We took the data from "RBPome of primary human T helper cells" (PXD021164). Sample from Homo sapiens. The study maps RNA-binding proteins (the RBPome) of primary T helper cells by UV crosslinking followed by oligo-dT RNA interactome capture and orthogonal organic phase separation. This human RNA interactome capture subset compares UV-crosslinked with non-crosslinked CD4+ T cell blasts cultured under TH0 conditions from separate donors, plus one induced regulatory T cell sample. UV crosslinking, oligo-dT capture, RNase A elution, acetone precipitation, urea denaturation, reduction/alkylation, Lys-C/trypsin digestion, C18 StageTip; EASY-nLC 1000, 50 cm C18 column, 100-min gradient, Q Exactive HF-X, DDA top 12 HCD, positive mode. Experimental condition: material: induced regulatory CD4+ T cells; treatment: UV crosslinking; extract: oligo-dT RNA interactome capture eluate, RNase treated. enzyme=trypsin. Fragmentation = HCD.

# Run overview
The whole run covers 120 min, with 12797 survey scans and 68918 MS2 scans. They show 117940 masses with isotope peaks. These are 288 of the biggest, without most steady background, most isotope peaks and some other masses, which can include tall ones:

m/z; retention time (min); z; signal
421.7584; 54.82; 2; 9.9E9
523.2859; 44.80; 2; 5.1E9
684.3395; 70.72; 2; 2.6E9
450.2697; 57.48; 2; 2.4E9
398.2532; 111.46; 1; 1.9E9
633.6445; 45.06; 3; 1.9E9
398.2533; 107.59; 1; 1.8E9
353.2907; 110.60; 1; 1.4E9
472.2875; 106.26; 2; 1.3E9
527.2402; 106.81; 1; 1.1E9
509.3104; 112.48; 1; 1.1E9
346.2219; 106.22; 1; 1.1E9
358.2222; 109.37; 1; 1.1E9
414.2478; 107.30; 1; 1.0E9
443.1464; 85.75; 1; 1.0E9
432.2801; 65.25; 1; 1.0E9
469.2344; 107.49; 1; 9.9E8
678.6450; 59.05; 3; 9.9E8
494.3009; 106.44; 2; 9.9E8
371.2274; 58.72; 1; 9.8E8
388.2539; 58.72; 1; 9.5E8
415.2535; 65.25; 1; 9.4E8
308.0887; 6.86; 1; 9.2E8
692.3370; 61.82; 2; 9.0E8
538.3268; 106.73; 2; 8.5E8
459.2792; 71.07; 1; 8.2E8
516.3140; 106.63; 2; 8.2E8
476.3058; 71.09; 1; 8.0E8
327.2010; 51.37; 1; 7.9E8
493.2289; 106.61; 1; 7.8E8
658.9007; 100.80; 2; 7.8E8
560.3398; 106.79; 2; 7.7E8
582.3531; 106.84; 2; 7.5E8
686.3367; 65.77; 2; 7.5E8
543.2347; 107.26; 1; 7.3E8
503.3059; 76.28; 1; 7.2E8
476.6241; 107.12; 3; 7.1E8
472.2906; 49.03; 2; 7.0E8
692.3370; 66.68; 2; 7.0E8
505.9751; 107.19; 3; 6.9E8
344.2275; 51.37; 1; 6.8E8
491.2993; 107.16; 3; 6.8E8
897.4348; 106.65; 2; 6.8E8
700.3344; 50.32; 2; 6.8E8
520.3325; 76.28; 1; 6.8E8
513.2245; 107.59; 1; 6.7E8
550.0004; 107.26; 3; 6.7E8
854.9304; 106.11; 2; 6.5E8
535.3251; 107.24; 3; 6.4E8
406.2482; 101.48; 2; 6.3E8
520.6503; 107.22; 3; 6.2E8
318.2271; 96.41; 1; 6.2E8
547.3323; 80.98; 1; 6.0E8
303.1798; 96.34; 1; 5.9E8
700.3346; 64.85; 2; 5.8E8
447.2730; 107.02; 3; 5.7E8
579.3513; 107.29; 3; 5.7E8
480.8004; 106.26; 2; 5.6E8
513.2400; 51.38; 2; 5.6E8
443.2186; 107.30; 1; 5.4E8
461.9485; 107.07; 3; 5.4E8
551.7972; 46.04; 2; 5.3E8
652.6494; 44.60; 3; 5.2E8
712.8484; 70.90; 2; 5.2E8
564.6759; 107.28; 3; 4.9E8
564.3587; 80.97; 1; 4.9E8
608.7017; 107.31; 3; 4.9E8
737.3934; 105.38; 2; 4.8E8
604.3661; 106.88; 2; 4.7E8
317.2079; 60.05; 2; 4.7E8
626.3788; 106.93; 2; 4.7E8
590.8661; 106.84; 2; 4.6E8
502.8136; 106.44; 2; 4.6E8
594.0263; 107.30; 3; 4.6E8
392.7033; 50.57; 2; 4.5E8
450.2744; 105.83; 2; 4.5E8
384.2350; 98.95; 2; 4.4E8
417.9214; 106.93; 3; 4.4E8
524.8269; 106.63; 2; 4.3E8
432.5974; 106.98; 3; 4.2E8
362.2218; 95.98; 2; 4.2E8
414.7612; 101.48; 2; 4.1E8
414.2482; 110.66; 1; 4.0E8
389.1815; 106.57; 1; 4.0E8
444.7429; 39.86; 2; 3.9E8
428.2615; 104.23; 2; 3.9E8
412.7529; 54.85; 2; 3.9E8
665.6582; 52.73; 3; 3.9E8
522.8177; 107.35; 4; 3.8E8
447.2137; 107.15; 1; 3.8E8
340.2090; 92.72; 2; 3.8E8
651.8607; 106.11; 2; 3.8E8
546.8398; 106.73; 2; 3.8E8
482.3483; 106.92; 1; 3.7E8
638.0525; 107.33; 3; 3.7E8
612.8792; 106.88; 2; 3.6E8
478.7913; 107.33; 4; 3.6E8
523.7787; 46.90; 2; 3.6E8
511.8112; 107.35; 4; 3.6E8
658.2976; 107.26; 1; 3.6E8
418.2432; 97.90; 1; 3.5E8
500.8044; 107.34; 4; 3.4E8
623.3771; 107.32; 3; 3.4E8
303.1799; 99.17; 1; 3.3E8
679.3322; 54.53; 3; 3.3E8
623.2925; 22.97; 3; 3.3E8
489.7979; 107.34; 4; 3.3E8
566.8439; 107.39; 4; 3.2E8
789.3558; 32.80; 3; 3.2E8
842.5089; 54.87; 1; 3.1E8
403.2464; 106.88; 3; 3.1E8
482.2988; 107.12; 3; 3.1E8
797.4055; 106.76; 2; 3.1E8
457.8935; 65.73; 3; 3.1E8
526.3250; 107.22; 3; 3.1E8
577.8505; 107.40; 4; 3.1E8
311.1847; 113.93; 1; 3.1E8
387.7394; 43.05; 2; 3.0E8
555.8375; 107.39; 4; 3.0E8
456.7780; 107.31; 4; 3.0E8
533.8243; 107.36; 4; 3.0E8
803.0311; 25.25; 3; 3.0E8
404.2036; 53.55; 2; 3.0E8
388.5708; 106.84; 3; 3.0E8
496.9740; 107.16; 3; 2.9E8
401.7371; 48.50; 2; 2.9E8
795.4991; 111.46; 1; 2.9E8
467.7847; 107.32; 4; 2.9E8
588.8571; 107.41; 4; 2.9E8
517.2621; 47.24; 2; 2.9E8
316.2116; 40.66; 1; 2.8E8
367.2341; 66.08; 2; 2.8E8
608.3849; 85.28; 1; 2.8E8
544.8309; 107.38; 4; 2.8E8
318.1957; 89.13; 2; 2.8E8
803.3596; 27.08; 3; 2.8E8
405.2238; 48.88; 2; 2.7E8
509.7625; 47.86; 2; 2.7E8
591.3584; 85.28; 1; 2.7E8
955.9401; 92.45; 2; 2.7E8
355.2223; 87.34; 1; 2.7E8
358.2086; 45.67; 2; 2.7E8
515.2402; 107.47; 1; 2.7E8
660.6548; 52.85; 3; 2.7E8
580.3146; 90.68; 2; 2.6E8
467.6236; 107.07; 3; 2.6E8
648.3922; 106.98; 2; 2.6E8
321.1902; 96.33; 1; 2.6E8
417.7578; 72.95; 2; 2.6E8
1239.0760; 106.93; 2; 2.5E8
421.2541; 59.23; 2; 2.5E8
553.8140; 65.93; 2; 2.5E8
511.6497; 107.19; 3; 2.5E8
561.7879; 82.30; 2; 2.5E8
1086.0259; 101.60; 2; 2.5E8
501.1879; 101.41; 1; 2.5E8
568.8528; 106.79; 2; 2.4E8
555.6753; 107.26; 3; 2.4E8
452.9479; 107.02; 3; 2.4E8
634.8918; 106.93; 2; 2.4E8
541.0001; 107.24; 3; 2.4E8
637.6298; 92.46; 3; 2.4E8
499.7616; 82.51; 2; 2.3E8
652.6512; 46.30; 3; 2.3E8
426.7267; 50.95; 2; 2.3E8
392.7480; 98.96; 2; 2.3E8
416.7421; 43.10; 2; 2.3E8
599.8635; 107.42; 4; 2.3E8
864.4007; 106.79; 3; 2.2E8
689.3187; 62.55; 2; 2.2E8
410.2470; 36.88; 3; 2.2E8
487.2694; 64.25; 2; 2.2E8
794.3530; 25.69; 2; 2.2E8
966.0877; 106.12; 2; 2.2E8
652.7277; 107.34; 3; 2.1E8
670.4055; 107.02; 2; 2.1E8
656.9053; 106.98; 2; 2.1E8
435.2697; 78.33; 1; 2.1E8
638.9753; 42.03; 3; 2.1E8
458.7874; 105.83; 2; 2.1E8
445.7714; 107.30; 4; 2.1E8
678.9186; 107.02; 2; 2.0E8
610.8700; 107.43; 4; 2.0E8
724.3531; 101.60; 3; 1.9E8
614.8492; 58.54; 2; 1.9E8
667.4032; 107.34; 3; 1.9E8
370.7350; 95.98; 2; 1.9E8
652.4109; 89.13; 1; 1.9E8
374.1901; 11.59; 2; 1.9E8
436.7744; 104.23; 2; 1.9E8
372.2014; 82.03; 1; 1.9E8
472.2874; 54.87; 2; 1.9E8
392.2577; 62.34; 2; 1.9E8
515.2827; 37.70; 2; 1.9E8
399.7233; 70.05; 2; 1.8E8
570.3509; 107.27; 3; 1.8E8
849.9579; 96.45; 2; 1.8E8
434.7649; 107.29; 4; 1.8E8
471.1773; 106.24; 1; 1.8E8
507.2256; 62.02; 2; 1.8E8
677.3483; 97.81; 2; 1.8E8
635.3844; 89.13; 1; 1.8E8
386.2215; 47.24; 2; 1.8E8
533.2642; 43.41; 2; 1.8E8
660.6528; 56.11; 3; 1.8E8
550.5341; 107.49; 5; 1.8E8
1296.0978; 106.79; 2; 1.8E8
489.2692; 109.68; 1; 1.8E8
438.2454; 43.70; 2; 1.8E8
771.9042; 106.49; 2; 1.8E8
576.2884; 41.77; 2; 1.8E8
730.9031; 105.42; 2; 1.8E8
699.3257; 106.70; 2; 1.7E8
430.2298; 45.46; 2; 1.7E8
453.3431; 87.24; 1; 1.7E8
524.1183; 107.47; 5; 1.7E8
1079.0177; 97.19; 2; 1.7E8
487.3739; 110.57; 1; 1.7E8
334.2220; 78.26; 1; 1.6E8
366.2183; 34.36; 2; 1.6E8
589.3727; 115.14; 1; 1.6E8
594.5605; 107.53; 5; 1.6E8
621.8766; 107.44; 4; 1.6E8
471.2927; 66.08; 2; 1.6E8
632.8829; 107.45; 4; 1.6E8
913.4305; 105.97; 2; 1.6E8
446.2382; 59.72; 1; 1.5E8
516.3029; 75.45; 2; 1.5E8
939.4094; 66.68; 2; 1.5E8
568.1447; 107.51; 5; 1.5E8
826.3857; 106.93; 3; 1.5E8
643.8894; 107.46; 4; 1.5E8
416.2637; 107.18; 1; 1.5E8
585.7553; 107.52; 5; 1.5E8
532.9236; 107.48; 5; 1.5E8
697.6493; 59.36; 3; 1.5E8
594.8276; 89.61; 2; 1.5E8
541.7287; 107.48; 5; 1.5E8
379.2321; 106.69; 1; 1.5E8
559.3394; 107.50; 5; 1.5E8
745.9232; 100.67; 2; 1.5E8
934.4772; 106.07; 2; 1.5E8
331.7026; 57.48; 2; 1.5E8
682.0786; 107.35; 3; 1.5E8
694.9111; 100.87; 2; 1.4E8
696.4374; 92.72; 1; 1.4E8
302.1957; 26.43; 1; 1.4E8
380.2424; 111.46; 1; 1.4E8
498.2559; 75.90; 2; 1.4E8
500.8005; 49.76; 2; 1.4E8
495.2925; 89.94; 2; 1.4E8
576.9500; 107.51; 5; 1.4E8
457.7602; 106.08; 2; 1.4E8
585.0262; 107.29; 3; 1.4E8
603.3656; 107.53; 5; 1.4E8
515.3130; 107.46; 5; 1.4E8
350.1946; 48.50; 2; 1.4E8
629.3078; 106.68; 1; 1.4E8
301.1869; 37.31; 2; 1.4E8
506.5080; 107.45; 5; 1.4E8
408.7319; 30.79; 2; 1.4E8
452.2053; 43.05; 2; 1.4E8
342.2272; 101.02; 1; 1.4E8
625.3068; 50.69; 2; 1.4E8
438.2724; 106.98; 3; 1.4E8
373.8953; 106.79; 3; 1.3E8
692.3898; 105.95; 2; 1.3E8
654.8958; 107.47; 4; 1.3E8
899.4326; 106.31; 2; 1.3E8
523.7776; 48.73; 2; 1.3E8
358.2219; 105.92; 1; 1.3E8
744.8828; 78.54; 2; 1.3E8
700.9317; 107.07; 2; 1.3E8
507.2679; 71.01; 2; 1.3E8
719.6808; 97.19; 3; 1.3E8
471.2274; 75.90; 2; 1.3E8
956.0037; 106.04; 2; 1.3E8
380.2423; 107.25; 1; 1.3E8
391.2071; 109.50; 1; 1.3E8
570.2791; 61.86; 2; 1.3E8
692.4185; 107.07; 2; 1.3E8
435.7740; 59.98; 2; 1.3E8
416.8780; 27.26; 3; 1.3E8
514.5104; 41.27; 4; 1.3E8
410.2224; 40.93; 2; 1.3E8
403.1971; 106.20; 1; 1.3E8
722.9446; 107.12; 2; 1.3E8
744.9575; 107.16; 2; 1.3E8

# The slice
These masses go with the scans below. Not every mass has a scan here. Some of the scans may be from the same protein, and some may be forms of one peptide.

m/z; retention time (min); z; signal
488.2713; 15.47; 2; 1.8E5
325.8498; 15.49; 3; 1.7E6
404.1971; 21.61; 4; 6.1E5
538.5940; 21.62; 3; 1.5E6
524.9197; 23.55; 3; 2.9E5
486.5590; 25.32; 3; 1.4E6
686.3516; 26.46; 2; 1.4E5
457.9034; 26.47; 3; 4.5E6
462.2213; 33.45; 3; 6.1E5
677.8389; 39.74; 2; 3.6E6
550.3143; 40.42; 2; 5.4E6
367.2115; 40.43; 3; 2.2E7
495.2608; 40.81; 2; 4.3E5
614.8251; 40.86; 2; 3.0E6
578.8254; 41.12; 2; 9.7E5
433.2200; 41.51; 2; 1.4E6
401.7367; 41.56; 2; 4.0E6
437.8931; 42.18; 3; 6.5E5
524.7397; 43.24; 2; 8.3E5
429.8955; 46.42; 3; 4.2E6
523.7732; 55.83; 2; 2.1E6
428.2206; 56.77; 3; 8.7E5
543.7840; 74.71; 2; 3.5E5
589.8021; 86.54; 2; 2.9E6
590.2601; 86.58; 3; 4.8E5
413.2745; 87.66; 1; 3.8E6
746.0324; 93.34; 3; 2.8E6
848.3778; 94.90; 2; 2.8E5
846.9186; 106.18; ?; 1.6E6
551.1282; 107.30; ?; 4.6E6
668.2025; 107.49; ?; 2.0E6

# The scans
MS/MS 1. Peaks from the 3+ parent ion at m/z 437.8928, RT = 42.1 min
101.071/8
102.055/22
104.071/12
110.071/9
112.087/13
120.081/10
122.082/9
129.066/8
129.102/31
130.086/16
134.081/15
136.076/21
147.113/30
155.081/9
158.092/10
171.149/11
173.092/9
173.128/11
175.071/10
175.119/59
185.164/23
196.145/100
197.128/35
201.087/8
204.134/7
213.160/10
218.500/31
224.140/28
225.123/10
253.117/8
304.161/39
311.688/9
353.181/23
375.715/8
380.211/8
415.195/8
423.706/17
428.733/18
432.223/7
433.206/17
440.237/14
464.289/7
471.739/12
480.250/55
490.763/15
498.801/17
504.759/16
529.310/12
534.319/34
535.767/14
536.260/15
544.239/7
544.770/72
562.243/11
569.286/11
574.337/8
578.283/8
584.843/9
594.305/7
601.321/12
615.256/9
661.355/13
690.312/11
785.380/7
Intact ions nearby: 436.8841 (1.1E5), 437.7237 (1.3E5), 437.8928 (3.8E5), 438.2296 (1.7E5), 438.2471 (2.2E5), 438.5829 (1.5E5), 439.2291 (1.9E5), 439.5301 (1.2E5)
Match: unknown

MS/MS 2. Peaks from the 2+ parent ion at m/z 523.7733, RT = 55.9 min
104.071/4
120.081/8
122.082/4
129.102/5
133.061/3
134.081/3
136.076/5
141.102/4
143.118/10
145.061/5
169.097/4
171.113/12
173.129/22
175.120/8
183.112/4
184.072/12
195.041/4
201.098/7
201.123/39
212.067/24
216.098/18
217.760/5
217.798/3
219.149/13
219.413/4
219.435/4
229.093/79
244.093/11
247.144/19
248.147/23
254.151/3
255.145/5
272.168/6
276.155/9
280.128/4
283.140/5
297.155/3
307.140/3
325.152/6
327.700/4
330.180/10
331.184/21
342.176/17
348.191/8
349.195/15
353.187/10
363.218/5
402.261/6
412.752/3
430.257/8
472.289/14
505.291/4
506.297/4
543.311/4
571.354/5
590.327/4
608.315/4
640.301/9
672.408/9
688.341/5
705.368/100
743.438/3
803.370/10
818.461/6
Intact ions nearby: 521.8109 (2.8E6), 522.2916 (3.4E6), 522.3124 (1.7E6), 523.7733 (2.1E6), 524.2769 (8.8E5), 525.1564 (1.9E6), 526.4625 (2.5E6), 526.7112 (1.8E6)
Match: NNIPANFTR
ID confidence: 98%
From: UAP56-interacting factor (FYTTD1, Q96QD9)
Annotated peaks:
mz,ion
175.12,y1
608.32,y5
705.37,y6
353.19,y6++
818.46,y7
229.09,b2
342.18,b3
688.34,y6-NH3
212.07,b2-NH3
325.15,b3-NH3
201.10,a2
283.14,int PAN
120.08,imm F

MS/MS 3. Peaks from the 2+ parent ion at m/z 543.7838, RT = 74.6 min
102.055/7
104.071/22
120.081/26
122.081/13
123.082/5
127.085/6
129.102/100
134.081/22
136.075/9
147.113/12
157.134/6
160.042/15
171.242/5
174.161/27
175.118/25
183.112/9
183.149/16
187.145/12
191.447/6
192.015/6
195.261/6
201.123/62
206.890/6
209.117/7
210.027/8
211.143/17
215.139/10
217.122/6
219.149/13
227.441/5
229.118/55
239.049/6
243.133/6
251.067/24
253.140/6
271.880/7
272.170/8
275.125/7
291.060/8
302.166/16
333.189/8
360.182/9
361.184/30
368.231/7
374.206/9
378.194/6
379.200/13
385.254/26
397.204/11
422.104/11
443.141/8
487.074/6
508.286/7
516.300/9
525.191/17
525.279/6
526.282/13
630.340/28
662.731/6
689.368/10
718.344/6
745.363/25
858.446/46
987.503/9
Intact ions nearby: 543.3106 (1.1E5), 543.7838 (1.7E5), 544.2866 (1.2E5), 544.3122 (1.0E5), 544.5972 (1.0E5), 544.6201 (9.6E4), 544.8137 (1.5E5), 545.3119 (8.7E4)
Match: VELDNMPLR
ID confidence: 99%
From: Non-POU domain-containing octamer-binding protein (NONO, Q15233)
Annotated peaks:
mz,ion
175.12,y1
385.25,y3
516.30,y4
630.34,y5
745.36,y6
858.45,y7
987.50,y8
229.12,b2
368.23,y3-NH3
201.12,a2
102.06,imm E

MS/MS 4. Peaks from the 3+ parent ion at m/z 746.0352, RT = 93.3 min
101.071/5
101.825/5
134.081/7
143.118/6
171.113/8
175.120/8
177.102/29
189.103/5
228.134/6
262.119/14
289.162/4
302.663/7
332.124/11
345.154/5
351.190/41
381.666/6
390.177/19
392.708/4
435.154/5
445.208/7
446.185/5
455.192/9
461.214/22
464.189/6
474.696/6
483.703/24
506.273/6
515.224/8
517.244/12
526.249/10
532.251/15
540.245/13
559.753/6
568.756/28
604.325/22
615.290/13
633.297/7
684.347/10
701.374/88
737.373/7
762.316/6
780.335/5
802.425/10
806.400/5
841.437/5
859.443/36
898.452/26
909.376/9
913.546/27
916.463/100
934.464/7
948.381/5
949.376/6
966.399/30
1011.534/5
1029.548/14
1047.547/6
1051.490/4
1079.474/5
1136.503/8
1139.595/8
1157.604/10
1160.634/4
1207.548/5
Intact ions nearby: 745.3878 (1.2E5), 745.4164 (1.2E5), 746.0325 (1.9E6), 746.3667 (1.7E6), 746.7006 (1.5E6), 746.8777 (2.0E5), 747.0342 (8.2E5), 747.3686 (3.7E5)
Match: [Carbamidomethyl]-FGQAATM[Oxidation]EGIGAIGGTPPAFNR
ID confidence: 50%
From: Non-POU domain-containing octamer-binding protein (NONO, Q15233), if the peptide is right
Annotated peaks:
mz,ion
175.12,y1
289.16,y2
604.33,y5
302.66,y5++
701.37,y6
351.19,y6++
802.43,y7
859.44,y8
916.46,y9
1029.55,y10
1157.60,y12
262.12,b2
390.18,b3
461.21,b4
532.25,b5
633.30,b6
780.34,b7
909.38,b8
966.40,b9
1079.47,b10
1136.50,b11
1207.55,b12
684.35,y6-NH3
392.71,y7-H2O++
841.44,y8-H2O
898.45,y9-H2O
1011.53,y10-H2O
506.27,y10-H2O++
1139.60,y12-H2O
515.22,b5-NH3
615.29,b6-H2O
948.38,b9-H2O
949.38,b9-NH3
177.10,a1
1051.49,a10
143.12,int GI-CO
171.11,int GI
228.13,int GIG
435.15,int TM[Oxidation]EG
101.07,imm Q

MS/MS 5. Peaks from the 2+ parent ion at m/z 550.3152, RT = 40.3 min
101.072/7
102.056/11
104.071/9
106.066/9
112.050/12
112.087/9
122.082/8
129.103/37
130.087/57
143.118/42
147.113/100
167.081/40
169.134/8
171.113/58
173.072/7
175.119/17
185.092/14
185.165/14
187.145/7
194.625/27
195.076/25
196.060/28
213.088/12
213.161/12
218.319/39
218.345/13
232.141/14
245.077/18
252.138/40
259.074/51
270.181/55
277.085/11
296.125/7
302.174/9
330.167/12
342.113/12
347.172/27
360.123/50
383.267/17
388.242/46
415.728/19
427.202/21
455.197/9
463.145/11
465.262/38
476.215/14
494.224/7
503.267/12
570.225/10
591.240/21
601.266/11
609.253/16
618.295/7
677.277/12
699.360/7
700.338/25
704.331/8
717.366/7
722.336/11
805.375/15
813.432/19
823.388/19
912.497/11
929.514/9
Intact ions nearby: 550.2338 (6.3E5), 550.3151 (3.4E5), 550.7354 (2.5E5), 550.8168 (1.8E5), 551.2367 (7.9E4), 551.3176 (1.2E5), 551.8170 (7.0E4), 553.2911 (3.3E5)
Match: AVVIVDDRGR
ID confidence: 99%
From: Non-POU domain-containing octamer-binding protein (NONO, Q15233) (or a close relative)
Annotated peaks:
mz,ion
175.12,y1
232.14,y2
388.24,y3
503.27,y4
618.30,y5
717.37,y6
415.73,y7++
929.51,y8
465.26,y8++
171.11,b2
270.18,b3
383.27,b4
601.27,y5-NH3
699.36,y6-H2O
700.34,y6-NH3
912.50,y8-NH3
143.12,a2
112.09,imm R-NH3

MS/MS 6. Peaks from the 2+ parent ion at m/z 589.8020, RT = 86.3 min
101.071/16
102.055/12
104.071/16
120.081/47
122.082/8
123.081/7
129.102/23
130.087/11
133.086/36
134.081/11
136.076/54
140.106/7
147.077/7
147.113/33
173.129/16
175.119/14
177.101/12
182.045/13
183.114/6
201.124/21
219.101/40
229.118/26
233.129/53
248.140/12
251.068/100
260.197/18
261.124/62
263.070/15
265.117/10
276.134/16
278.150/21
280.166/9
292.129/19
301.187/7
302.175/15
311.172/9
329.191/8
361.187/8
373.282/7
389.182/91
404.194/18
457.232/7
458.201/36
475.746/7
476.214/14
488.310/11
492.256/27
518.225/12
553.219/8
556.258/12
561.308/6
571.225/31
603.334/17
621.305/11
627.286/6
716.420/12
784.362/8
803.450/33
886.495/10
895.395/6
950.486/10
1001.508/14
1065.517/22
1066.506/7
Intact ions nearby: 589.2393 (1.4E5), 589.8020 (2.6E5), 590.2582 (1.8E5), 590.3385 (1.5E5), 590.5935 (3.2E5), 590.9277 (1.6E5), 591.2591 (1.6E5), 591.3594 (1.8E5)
Match: IDM[Oxidation]SLDDIIK
ID confidence: 99%
From: UAP56-interacting factor (FYTTD1, Q96QD9)
Annotated peaks:
mz,ion
147.11,y1
260.20,y2
373.28,y3
488.31,y4
603.33,y5
302.18,y5++
716.42,y6
803.45,y7
950.49,y8
475.75,y8++
1065.52,y9
229.12,b2
129.10,y1-H2O
130.09,y1-NH3
886.50,y8-CH4SO
201.12,a2

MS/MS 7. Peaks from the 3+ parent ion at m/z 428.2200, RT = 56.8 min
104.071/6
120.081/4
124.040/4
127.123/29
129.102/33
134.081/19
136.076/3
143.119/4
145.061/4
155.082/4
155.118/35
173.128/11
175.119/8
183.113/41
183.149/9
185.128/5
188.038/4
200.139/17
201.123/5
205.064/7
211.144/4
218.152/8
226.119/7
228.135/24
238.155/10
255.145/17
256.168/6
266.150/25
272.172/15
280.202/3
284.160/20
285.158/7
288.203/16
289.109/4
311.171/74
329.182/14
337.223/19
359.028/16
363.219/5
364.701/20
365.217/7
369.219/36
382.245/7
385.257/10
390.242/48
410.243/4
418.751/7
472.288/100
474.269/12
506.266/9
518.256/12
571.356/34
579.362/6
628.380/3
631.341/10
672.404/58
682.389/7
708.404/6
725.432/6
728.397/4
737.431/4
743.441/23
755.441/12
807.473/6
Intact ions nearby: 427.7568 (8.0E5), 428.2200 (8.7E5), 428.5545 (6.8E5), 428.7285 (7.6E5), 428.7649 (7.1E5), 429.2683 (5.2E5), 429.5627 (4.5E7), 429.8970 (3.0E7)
Match: DGVGM[Oxidation]VEYLRK
ID confidence: 90%
From: Serine/arginine-rich splicing factor 9 (SRSF9, Q13242)
Annotated peaks:
mz,ion
579.36,y4
708.40,y5
807.47,y6
506.27,y8++
129.10,y1-H2O
200.14,y3-NH3++
474.27,y8-CH4SO++
145.06,a2
136.08,imm Y

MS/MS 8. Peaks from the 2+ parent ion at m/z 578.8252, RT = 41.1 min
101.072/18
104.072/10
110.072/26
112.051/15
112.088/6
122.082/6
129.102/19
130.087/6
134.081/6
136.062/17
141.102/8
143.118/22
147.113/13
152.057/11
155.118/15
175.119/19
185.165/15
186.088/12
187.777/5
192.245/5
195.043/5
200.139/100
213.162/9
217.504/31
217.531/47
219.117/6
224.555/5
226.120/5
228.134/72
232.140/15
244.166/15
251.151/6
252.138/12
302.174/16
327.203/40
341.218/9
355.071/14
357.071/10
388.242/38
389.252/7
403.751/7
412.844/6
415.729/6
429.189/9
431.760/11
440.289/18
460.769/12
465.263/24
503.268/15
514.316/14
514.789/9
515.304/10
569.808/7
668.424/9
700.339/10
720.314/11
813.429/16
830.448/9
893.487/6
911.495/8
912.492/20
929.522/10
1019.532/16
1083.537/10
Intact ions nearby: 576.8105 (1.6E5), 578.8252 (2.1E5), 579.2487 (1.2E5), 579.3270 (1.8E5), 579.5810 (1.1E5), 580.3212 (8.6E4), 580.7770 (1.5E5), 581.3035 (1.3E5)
Against scan 5, the neutral mass is about 57.02 Da heavier. Shared peaks include that scan's y1, y2, y3, y4, y7++, y8 and y8++. Moved by the same mass: scan 5's b2 to 228.13, b3 to 327.20, b4 to 440.29.
Match: [Carbamidomethyl]-AVVIVDDRGR
ID confidence: 75%
From: Non-POU domain-containing octamer-binding protein (NONO, Q15233) (or a close relative), if the peptide is right
Annotated peaks:
mz,ion
175.12,y1
232.14,y2
388.24,y3
503.27,y4
830.45,y7
415.73,y7++
929.52,y8
465.26,y8++
228.13,b2
327.20,b3
440.29,b4
700.34,y6-NH3
813.43,y7-NH3
912.49,y8-NH3
101.07,a1
200.14,a2
185.17,int VI-CO
213.16,int VI
112.09,imm R-NH3

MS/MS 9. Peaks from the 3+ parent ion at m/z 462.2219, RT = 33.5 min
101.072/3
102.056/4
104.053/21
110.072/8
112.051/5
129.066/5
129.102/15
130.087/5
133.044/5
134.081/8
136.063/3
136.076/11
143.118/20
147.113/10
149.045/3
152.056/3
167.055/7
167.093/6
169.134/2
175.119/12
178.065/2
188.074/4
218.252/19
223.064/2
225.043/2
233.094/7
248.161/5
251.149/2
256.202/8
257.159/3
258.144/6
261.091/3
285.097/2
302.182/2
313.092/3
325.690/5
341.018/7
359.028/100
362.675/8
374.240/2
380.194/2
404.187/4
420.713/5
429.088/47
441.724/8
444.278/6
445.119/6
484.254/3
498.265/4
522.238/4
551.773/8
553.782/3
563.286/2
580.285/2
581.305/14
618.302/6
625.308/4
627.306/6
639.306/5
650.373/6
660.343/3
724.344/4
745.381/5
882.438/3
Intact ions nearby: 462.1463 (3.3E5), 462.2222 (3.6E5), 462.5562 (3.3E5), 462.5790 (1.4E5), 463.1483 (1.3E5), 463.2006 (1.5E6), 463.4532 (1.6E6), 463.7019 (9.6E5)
Match: MEELHNQEVQK
ID confidence: 99%
From: Non-POU domain-containing octamer-binding protein (NONO, Q15233)
Annotated peaks:
mz,ion
147.11,y1
374.24,y3
745.38,y6
882.44,y7
441.72,y7++
498.27,y8++
627.31,y10++
261.09,b2
129.10,y1-H2O
130.09,y1-NH3
257.16,y2-H2O
258.14,y2-NH3
553.78,y9-H2O++
618.30,y10-H2O++
233.09,a2
101.07,imm Q
102.06,imm E
104.05,imm M
110.07,imm H

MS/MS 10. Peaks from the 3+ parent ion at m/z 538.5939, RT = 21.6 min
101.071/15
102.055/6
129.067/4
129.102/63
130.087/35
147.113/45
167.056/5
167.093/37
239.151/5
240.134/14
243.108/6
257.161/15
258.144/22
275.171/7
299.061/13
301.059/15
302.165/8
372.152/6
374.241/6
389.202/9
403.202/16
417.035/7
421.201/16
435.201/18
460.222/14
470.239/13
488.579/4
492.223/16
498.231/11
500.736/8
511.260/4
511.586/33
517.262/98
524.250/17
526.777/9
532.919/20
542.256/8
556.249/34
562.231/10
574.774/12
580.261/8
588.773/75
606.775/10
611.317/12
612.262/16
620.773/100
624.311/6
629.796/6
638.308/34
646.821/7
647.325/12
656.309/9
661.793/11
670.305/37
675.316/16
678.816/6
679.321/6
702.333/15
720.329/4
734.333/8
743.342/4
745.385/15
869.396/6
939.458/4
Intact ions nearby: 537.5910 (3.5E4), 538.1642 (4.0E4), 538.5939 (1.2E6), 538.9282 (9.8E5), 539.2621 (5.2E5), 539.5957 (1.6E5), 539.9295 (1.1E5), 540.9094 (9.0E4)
Against scan 9, the neutral mass is about 229.12 Da heavier. Recurring here: scan 9's y1, y3 and y6.
Match: RM[Oxidation]EELH[Carbamidomethyl]NQEVQK
ID confidence: 90%
From: Non-POU domain-containing octamer-binding protein (NONO, Q15233)
Annotated peaks:
mz,ion
147.11,y1
275.17,y2
374.24,y3
745.39,y6
939.46,y7
470.24,y7++
526.78,y8++
562.23,b4
675.32,b5
869.40,b6
435.20,b6++
492.22,b7++
556.25,b8++
620.77,b9++
670.31,b10++
734.33,b11++
129.10,y1-H2O
130.09,y1-NH3
257.16,y2-H2O
258.14,y2-NH3
646.82,y10-H2O++
720.33,y11-H2O++
498.23,b4-CH4SO
611.32,b5-CH4SO
612.26,b9-NH3++
661.79,b10-NH3++
517.26,p-CH4SO+++
532.92,p-NH3+++
243.11,int NQ
372.15,int NQE
101.07,imm Q
102.06,imm E

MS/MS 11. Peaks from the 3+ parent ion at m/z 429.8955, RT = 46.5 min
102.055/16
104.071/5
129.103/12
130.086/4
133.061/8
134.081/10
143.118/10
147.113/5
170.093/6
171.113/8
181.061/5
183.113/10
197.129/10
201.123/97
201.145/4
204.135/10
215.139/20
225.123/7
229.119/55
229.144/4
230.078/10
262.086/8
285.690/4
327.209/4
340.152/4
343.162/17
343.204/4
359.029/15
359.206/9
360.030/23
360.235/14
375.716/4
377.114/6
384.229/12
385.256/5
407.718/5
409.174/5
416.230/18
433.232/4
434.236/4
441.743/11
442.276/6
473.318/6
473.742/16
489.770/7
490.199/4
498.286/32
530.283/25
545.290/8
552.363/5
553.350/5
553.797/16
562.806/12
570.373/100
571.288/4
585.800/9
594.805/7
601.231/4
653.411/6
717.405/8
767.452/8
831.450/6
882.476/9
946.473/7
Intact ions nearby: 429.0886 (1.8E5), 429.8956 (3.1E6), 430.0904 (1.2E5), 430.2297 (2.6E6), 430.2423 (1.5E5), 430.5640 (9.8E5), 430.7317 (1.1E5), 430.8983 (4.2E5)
Relative to scan 3, this peptide measures about 201.11 Da heavier. Shared peaks include that scan's b2. Moved by the same mass: scan 3's y4 to 717.41 (y6 here), y5 to 831.45 (y7 here), y6 to 946.47 (y8 here).
Match: VELDNM[Oxidation]PLRGK
ID confidence: 99%
From: Non-POU domain-containing octamer-binding protein (NONO, Q15233)
Annotated peaks:
mz,ion
147.11,y1
204.14,y2
360.24,y3
473.32,y4
570.37,y5
285.69,y5++
717.41,y6
359.21,y6++
831.45,y7
416.23,y7++
946.47,y8
473.74,y8++
530.28,y9++
594.81,y10++
229.12,b2
571.29,b10++
129.10,y1-H2O
130.09,y1-NH3
343.20,y3-NH3
553.35,y5-NH3
653.41,y6-CH4SO
327.21,y6-CH4SO++
767.45,y7-CH4SO
384.23,y7-CH4SO++
407.72,y7-NH3++
882.48,y8-CH4SO
441.74,y8-CH4SO++
498.29,y9-CH4SO++
562.81,y10-CH4SO++
585.80,y10-H2O++
201.12,a2
230.08,int DN
262.09,int NM[Oxidation]
343.16,int LDN
377.11,int DNM[Oxidation]
490.20,int LDNM[Oxidation]
102.06,imm E

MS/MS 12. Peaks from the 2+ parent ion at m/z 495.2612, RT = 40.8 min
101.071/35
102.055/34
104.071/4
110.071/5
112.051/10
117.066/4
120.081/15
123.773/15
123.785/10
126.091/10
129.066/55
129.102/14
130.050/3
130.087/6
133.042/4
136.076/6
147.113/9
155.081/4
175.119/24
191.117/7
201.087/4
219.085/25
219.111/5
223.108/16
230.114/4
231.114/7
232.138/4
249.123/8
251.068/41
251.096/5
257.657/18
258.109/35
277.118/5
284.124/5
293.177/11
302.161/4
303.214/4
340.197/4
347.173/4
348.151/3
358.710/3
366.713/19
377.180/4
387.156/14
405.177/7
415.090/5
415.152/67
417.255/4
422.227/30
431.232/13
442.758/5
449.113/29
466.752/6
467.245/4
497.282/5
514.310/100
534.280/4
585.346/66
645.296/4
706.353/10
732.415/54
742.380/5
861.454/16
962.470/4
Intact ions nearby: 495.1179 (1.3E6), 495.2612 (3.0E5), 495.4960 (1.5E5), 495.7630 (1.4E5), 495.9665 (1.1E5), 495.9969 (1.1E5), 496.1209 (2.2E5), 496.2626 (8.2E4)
Match: GAEFAPNKR
ID confidence: 99%
From: Non-POU domain-containing octamer-binding protein (NONO, Q15233)
Annotated peaks:
mz,ion
175.12,y1
303.21,y2
417.26,y3
514.31,y4
257.66,y4++
585.35,y5
293.18,y5++
732.42,y6
366.71,y6++
861.45,y7
431.23,y7++
466.75,y8++
129.07,b2
258.11,b3
405.18,b4
497.28,y4-NH3
422.23,y7-H2O++
101.07,a2
230.11,a3
377.18,a4
191.12,int FA-CO
201.09,int AE
219.11,int FA
249.12,int EF-CO
277.12,int EF
340.20,int PNK
102.06,imm E
120.08,imm F

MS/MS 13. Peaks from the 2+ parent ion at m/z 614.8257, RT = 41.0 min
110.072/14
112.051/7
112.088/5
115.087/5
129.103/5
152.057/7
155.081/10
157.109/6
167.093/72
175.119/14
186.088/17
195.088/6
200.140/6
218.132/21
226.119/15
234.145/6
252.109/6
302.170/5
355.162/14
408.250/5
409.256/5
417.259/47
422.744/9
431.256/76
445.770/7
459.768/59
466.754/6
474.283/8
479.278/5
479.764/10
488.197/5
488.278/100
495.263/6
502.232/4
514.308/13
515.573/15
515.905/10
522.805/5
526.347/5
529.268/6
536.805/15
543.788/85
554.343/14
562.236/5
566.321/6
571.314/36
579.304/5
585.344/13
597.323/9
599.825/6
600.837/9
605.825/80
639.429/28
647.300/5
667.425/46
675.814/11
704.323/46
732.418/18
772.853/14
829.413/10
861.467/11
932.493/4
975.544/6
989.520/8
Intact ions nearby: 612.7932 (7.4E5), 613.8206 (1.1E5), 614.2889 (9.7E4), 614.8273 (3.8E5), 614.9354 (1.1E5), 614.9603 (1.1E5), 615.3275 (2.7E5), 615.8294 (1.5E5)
Compared with scan 12, this peptide measures about 239.13 Da heavier. Recurring here: scan 12's y1, y3, y4, y5, y6, y7 and y8++.
Match: AAPGAEFAPNKR
ID confidence: 99%
From: Non-POU domain-containing octamer-binding protein (NONO, Q15233)
Annotated peaks:
mz,ion
175.12,y1
417.26,y3
514.31,y4
585.34,y5
732.42,y6
861.47,y7
932.49,y8
466.75,y8++
989.52,y9
495.26,y9++
543.79,y10++
579.30,y11++
157.11,y1-H2O
115.09,a2
605.83,p-H2O++
226.12,int APG
355.16,int PGAE
502.23,int PGAEF
112.09,imm R-NH3

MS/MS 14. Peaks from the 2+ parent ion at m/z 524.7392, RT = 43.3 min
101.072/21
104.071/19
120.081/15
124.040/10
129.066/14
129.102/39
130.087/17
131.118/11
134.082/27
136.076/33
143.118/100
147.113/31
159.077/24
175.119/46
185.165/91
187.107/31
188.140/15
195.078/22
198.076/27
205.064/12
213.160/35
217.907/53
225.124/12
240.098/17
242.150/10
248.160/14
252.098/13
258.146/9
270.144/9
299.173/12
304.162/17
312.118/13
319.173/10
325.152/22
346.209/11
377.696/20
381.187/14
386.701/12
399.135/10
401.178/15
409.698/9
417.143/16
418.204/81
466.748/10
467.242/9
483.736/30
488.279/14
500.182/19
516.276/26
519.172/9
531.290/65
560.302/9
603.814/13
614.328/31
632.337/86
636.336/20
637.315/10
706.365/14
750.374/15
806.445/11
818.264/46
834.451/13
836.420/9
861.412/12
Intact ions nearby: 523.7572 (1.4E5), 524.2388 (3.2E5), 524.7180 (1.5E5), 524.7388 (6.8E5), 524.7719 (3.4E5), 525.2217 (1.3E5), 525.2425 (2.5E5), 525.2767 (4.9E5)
Match: [Gln->pyro-Glu]-QTGM[Oxidation]TLNER
ID confidence: 99%
From: UAP56-interacting factor (FYTTD1, Q96QD9)
Annotated peaks:
mz,ion
175.12,y1
304.16,y2
418.20,y3
531.29,y4
632.34,y5
417.14,b4
401.18,y3-NH3
614.33,y5-H2O
381.19,y6-H2O++
409.70,y7-H2O++
195.08,b2-H2O
252.10,b3-H2O
399.14,b4-H2O
500.18,b5-H2O
101.07,imm Q

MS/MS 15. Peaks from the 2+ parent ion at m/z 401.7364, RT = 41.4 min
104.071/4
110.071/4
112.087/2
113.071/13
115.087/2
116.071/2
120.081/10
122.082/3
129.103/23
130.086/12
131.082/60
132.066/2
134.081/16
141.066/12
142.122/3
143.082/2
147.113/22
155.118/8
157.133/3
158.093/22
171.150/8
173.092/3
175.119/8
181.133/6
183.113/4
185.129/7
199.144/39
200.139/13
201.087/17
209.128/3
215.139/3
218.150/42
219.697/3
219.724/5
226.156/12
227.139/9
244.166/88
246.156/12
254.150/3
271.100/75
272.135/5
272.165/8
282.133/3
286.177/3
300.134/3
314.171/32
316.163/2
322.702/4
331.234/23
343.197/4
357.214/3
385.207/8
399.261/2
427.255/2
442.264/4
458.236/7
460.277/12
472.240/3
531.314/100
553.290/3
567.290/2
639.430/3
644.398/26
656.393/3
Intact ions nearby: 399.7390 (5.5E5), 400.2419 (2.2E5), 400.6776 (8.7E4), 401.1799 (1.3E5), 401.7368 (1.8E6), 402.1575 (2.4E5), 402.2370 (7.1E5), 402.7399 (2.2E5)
Match: [Carbamidomethyl]-TLAEIAK
ID confidence: 90%
From: Non-POU domain-containing octamer-binding protein (NONO, Q15233) (or a close relative)
Annotated peaks:
mz,ion
147.11,y1
218.15,y2
331.23,y3
460.28,y4
531.31,y5
644.40,y6
322.70,y6++
343.20,b3
472.24,b4
129.10,y1-H2O
130.09,y1-NH3
200.14,y2-H2O
442.26,y4-H2O
254.15,b2-H2O
131.08,a1
244.17,a2
157.13,int LA-CO
173.09,int AE-CO
185.13,int LA
201.09,int AE
314.17,int LAE
385.21,int AEIA
427.26,int LAEI

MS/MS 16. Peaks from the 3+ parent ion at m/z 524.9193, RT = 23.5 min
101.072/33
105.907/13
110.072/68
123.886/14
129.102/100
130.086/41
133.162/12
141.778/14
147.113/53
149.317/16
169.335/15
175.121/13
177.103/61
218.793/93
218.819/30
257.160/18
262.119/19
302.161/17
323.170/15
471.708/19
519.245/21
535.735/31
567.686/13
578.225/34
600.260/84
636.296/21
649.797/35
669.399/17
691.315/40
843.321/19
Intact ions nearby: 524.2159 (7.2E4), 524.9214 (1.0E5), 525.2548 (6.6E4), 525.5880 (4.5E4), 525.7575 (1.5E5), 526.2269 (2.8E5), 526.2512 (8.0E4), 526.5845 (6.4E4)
Relative to scan 10, the neutral mass is about 41.02 Da lighter. The peaks in common include scan 10's y1. Moved by the same mass, divided by the ion's charge: that scan's b7++ to 471.71, b8++ to 535.74, b9++ to 600.26, b10++ to 649.80.
Match: RM[Dioxidation]EELHNQEVQK
ID confidence: 85%
From: Non-POU domain-containing octamer-binding protein (NONO, Q15233)
Annotated peaks:
mz,ion
147.11,y1
578.23,b4
691.32,b5
471.71,b7++
535.74,b8++
600.26,b9++
649.80,b10++
129.10,y1-H2O
130.09,y1-NH3
257.16,y2-H2O
519.25,p-NH3+++
101.07,imm Q
110.07,imm H

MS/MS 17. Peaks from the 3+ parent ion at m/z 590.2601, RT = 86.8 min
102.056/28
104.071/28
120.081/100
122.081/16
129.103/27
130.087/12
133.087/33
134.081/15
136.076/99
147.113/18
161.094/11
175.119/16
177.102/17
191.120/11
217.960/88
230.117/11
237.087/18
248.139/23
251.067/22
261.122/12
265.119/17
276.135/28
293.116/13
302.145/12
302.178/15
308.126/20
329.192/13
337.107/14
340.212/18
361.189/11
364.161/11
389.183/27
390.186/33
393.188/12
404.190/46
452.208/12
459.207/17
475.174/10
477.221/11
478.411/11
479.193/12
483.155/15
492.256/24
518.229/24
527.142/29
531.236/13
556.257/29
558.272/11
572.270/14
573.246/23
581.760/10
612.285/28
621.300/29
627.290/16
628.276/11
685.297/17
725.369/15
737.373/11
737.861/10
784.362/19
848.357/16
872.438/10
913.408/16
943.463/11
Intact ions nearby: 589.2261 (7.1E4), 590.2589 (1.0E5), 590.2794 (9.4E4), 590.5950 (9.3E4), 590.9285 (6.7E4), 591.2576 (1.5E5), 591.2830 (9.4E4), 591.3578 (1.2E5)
Match: [Carbamidomethyl]-FAQPGSFEYEYAM[Oxidation]R
ID confidence: 70%
From: Non-POU domain-containing octamer-binding protein (NONO, Q15233), if the peptide is right
Annotated peaks:
mz,ion
175.12,y1
393.19,y3
556.26,y4
685.30,y5
848.36,y6
276.14,b2
404.19,b3
558.27,b5
329.19,y3-CH4SO
492.26,y4-CH4SO
621.30,y5-CH4SO
784.36,y6-CH4SO
913.41,y7-CH4SO
627.29,b6-H2O
628.28,b6-NH3
177.10,a1
248.14,a2
389.18,int PGSF
102.06,imm E
120.08,imm F
136.08,imm Y

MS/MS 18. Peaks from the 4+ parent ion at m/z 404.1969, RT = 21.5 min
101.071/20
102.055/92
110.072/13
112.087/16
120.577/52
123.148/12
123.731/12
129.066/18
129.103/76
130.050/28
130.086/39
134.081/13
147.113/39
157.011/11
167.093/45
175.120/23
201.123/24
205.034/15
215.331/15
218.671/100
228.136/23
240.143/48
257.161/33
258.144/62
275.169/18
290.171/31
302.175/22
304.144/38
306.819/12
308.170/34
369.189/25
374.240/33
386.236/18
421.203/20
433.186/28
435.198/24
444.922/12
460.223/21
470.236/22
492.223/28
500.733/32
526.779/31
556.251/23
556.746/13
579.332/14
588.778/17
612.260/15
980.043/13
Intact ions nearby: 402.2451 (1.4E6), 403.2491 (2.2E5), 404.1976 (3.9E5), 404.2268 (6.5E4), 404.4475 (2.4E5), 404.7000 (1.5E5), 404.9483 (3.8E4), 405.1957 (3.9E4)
The same neutral mass as scan 10, in a different charge state and at about the same time. Recurring here: that scan's b6++, b7++, b8++, y1, y2, y3, y7++ and y8++.
Match: RM[Oxidation]EELH[Carbamidomethyl]NQEVQK
ID confidence: 85%
From: Non-POU domain-containing octamer-binding protein (NONO, Q15233)
Annotated peaks:
mz,ion
147.11,y1
275.17,y2
374.24,y3
470.24,y7++
526.78,y8++
304.14,b2
433.19,b3
435.20,b6++
492.22,b7++
556.25,b8++
129.10,y1-H2O
130.09,y1-NH3
257.16,y2-H2O
258.14,y2-NH3
240.14,b2-CH4SO
369.19,b3-CH4SO
612.26,b9-NH3++
101.07,imm Q
102.06,imm E
110.07,imm H
112.09,imm R-NH3

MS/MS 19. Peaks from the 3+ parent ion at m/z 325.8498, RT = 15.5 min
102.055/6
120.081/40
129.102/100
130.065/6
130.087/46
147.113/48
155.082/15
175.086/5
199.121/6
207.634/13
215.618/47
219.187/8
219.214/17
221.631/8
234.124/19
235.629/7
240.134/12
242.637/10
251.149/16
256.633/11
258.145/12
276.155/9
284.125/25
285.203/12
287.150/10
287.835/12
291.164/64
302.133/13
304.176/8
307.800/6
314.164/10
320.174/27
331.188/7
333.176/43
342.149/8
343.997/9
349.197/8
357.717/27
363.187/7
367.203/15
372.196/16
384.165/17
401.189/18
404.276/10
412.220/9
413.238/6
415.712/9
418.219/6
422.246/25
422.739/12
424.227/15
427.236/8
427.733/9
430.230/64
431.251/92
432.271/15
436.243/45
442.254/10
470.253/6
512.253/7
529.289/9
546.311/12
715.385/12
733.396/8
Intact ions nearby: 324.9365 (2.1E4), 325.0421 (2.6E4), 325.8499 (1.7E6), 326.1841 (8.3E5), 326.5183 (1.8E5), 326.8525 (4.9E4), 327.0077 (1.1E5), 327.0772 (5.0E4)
Match: NFRKPGEK
ID confidence: 99%
From: Non-POU domain-containing octamer-binding protein (NONO, Q15233)
Annotated peaks:
mz,ion
147.11,y1
276.16,y2
333.18,y3
430.23,y4
215.62,y4++
357.72,y6++
431.25,y7++
287.84,y7+++
418.22,b3
546.31,b4
129.10,y1-H2O
130.09,y1-NH3
258.15,y2-H2O
412.22,y4-H2O
422.25,y7-H2O++
422.74,y7-NH3++
401.19,b3-NH3
529.29,b4-NH3
234.12,a2
320.17,p-NH3+++
155.08,int PG
284.13,int PGE
285.20,int RK
304.18,int FR
432.27,int FRK
102.06,imm E
120.08,imm F

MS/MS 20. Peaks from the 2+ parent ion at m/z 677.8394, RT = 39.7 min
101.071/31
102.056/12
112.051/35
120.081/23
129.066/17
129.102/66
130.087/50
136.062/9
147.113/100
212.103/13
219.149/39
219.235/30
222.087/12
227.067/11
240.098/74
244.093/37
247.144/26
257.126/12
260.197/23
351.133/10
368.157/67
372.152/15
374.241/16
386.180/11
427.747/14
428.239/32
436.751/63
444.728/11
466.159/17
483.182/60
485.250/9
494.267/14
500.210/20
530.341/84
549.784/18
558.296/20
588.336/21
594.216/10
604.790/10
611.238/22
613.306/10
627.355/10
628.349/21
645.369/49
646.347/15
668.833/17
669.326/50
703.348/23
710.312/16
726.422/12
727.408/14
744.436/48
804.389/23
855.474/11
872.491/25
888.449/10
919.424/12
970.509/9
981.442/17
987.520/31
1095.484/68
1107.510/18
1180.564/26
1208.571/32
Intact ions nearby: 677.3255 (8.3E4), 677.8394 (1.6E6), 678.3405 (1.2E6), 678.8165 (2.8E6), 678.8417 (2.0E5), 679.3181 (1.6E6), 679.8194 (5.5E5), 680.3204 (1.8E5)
Match: [Gln->pyro-Glu]-QQQDQVDRNIK
ID confidence: 99%
From: Non-POU domain-containing octamer-binding protein (NONO, Q15233)
Annotated peaks:
mz,ion
147.11,y1
260.20,y2
374.24,y3
530.34,y4
645.37,y5
744.44,y6
872.49,y7
436.75,y7++
987.52,y8
494.27,y8++
558.30,y9++
240.10,b2
368.16,b3
483.18,b4
611.24,b5
710.31,b6
981.44,b8
1095.48,b9
1208.57,b10
604.79,b10++
129.10,y1-H2O
130.09,y1-NH3
627.36,y5-H2O
628.35,y5-NH3
726.42,y6-H2O
727.41,y6-NH3
855.47,y7-NH3
427.75,y7-H2O++
428.24,y7-NH3++
970.51,y8-NH3
549.78,y9-NH3++
222.09,b2-H2O
351.13,b3-NH3
466.16,b4-NH3
594.22,b5-NH3
212.10,a2
668.83,p-H2O++
669.33,p-NH3++
244.09,int QD
257.13,int QQ
372.15,int QQD
386.18,int DRN
485.25,int VDRN
500.21,int QQDQ
101.07,imm Q

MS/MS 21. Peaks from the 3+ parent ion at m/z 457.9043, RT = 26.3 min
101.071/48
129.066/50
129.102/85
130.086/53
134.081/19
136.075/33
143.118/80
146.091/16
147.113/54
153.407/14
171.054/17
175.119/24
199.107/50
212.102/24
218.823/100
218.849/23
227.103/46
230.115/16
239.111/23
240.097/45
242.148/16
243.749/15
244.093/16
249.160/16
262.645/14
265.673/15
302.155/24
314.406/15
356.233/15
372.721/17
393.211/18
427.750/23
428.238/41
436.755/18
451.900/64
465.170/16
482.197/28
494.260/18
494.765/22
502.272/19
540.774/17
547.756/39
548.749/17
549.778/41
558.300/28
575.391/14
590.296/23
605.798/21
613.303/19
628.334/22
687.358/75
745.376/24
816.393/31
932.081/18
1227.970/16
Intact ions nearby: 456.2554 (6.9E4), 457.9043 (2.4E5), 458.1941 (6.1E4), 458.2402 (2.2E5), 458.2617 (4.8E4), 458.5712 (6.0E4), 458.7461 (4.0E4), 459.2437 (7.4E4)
Compared with scan 20, this peptide measures about 17.03 Da heavier. The peaks in common include scan 20's y1, y7++, y8++ and y9++. Shifted by that mass, divided by the ion's charge: that scan's b10++ to 613.30.
Match: QQQDQVDRNIK
ID confidence: 99%
From: Non-POU domain-containing octamer-binding protein (NONO, Q15233)
Annotated peaks:
mz,ion
147.11,y1
265.67,y4++
372.72,y6++
436.76,y7++
494.26,y8++
558.30,y9++
613.30,b10++
129.10,y1-H2O
130.09,y1-NH3
628.33,y5-NH3
427.75,y7-H2O++
428.24,y7-NH3++
549.78,y9-NH3++
239.11,b2-H2O
240.10,b2-NH3
482.20,b4-H2O
547.76,b9-H2O++
101.07,a1
451.90,p-H2O+++
494.77,y8++ M+1

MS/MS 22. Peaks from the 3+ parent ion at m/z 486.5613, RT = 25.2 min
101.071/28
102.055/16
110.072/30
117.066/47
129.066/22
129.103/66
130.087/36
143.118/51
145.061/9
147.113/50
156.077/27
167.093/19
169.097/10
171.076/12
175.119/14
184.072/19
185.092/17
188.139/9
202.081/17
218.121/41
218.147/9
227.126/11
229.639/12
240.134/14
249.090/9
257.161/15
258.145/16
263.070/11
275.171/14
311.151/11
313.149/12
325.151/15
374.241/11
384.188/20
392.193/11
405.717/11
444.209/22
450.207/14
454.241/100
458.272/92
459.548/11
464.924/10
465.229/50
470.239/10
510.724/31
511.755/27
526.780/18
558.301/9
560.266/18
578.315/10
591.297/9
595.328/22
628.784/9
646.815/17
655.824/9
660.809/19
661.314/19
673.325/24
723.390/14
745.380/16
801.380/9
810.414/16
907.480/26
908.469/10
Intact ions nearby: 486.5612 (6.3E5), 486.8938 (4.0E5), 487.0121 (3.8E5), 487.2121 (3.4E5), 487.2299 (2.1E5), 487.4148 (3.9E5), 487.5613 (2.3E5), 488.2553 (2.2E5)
Against scan 9, the neutral mass is about 73.02 Da heavier. Shared peaks include scan 9's y1, y3 and y6.
Match: M[Oxidation]EELH[Carbamidomethyl]NQEVQK
ID confidence: 75%
From: Non-POU domain-containing octamer-binding protein (NONO, Q15233), if the peptide is right
Annotated peaks:
mz,ion
147.11,y1
275.17,y2
374.24,y3
745.38,y6
470.24,y7++
526.78,y8++
591.30,y9++
655.82,y10++
129.10,y1-H2O
130.09,y1-NH3
257.16,y2-H2O
258.15,y2-NH3
646.82,y10-H2O++
249.09,a2
465.23,p-CH4SO+++
101.07,imm Q
102.06,imm E
110.07,imm H

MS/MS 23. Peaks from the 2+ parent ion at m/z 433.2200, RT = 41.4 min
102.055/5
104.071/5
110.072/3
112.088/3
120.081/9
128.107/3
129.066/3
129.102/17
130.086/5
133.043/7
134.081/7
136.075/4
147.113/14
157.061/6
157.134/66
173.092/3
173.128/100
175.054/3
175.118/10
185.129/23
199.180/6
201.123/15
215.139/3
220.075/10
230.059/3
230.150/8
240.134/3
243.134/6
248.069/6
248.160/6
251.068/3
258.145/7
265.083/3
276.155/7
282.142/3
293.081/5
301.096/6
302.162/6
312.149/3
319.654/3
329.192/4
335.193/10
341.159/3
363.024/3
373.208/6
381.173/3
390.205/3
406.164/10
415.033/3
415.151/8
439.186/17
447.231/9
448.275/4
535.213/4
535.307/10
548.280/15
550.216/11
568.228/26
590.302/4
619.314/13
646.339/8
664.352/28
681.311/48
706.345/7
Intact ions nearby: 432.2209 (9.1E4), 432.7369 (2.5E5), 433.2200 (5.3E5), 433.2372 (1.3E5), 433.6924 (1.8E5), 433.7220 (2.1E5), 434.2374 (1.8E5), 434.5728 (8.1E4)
Match: ALIEM[Dioxidation]EK
ID confidence: 90%
From: Non-POU domain-containing octamer-binding protein (NONO, Q15233)
Annotated peaks:
mz,ion
147.11,y1
276.16,y2
439.19,y3
568.23,y4
681.31,y5
341.16,y5++
185.13,b2
129.10,y1-H2O
130.09,y1-NH3
258.15,y2-H2O
550.22,y4-H2O
157.13,a2
406.16,int IEM[Dioxidation]
102.06,imm E

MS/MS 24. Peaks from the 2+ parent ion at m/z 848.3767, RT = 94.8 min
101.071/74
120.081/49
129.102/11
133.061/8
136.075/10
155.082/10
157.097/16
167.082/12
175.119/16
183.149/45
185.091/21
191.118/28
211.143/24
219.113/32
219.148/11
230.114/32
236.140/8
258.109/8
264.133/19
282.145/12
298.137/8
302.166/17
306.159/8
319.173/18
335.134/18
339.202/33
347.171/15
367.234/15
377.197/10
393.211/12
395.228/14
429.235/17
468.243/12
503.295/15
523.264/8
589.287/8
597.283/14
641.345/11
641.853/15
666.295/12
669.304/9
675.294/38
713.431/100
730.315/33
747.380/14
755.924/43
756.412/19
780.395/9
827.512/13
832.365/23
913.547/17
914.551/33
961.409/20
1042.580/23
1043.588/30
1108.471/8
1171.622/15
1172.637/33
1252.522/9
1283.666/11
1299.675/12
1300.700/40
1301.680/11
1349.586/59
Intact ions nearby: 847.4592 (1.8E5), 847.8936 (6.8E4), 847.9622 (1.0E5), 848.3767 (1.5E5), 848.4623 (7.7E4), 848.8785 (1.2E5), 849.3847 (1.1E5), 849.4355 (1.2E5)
Match: FAQPGSFEYEYAMR
ID confidence: 99%
From: Non-POU domain-containing octamer-binding protein (NONO, Q15233)
Annotated peaks:
mz,ion
175.12,y1
306.16,y2
377.20,y3
669.30,y5
832.37,y6
961.41,y7
1108.47,y8
1252.52,y10
1349.59,y11
675.29,y11++
219.11,b2
347.17,b3
666.30,y11-H2O++
730.32,y12-H2O++
191.12,a2
319.17,a3
101.07,imm Q
120.08,imm F
136.08,imm Y

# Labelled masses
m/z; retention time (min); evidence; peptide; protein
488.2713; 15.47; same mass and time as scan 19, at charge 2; NFRKPGEK; NONO
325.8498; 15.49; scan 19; NFRKPGEK; NONO
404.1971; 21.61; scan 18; RM[Oxidation]EELH[Carbamidomethyl]NQEVQK; NONO
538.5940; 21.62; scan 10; RM[Oxidation]EELH[Carbamidomethyl]NQEVQK; NONO
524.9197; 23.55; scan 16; RM[Dioxidation]EELHNQEVQK; NONO
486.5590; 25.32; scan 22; M[Oxidation]EELH[Carbamidomethyl]NQEVQK (uncertain); NONO, if the peptide is right
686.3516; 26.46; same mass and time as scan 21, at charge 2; QQQDQVDRNIK; NONO
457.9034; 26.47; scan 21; QQQDQVDRNIK; NONO
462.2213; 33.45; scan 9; MEELHNQEVQK; NONO
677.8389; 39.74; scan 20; [Gln->pyro-Glu]-QQQDQVDRNIK; NONO
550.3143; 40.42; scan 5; AVVIVDDRGR; NONO (or a close relative)
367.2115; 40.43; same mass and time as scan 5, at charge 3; AVVIVDDRGR; NONO (or a close relative)
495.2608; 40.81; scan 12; GAEFAPNKR; NONO
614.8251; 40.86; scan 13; AAPGAEFAPNKR; NONO
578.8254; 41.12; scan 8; [Carbamidomethyl]-AVVIVDDRGR (uncertain); NONO (or a close relative), if the peptide is right
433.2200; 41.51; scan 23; ALIEM[Dioxidation]EK; NONO
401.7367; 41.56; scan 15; [Carbamidomethyl]-TLAEIAK; NONO (or a close relative)
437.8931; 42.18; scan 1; unknown; -
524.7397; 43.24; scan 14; [Gln->pyro-Glu]-QTGM[Oxidation]TLNER; FYTTD1
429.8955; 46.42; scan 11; VELDNM[Oxidation]PLRGK; NONO
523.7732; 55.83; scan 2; NNIPANFTR; FYTTD1
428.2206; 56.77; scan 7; DGVGM[Oxidation]VEYLRK; SRSF9
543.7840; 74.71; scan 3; VELDNMPLR; NONO
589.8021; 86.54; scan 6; IDM[Oxidation]SLDDIIK; FYTTD1
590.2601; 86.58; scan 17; [Carbamidomethyl]-FAQPGSFEYEYAM[Oxidation]R (uncertain); NONO, if the peptide is right
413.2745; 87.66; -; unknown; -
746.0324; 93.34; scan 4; [Carbamidomethyl]-FGQAATM[Oxidation]EGIGAIGGTPPAFNR (only a guess); NONO, if the peptide is right
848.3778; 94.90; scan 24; FAQPGSFEYEYAMR; NONO
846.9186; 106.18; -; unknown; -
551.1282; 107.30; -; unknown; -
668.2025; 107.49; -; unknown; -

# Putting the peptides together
- Scans 2, 6 and 14: 3 peptides of UAP56-interacting factor (FYTTD1, Q96QD9). These scans cover residues 30-39, 167-175 and 286-294 of its 318 residues.
- Scans 3, 5, 9, 10, 11, 12, 13, 15, 16, 18, 19, 20, 21, 23 and 24: 12 peptides of Non-POU domain-containing octamer-binding protein (NONO, Q15233). These scans cover residues 61-68, 120-137, 177-186, 257-270, 273-290, 325-336 and 457-468 of its 471 residues. 2 of the peptides could also come from a close relative. Scans 4, 8, 17 and 22 may belong here too.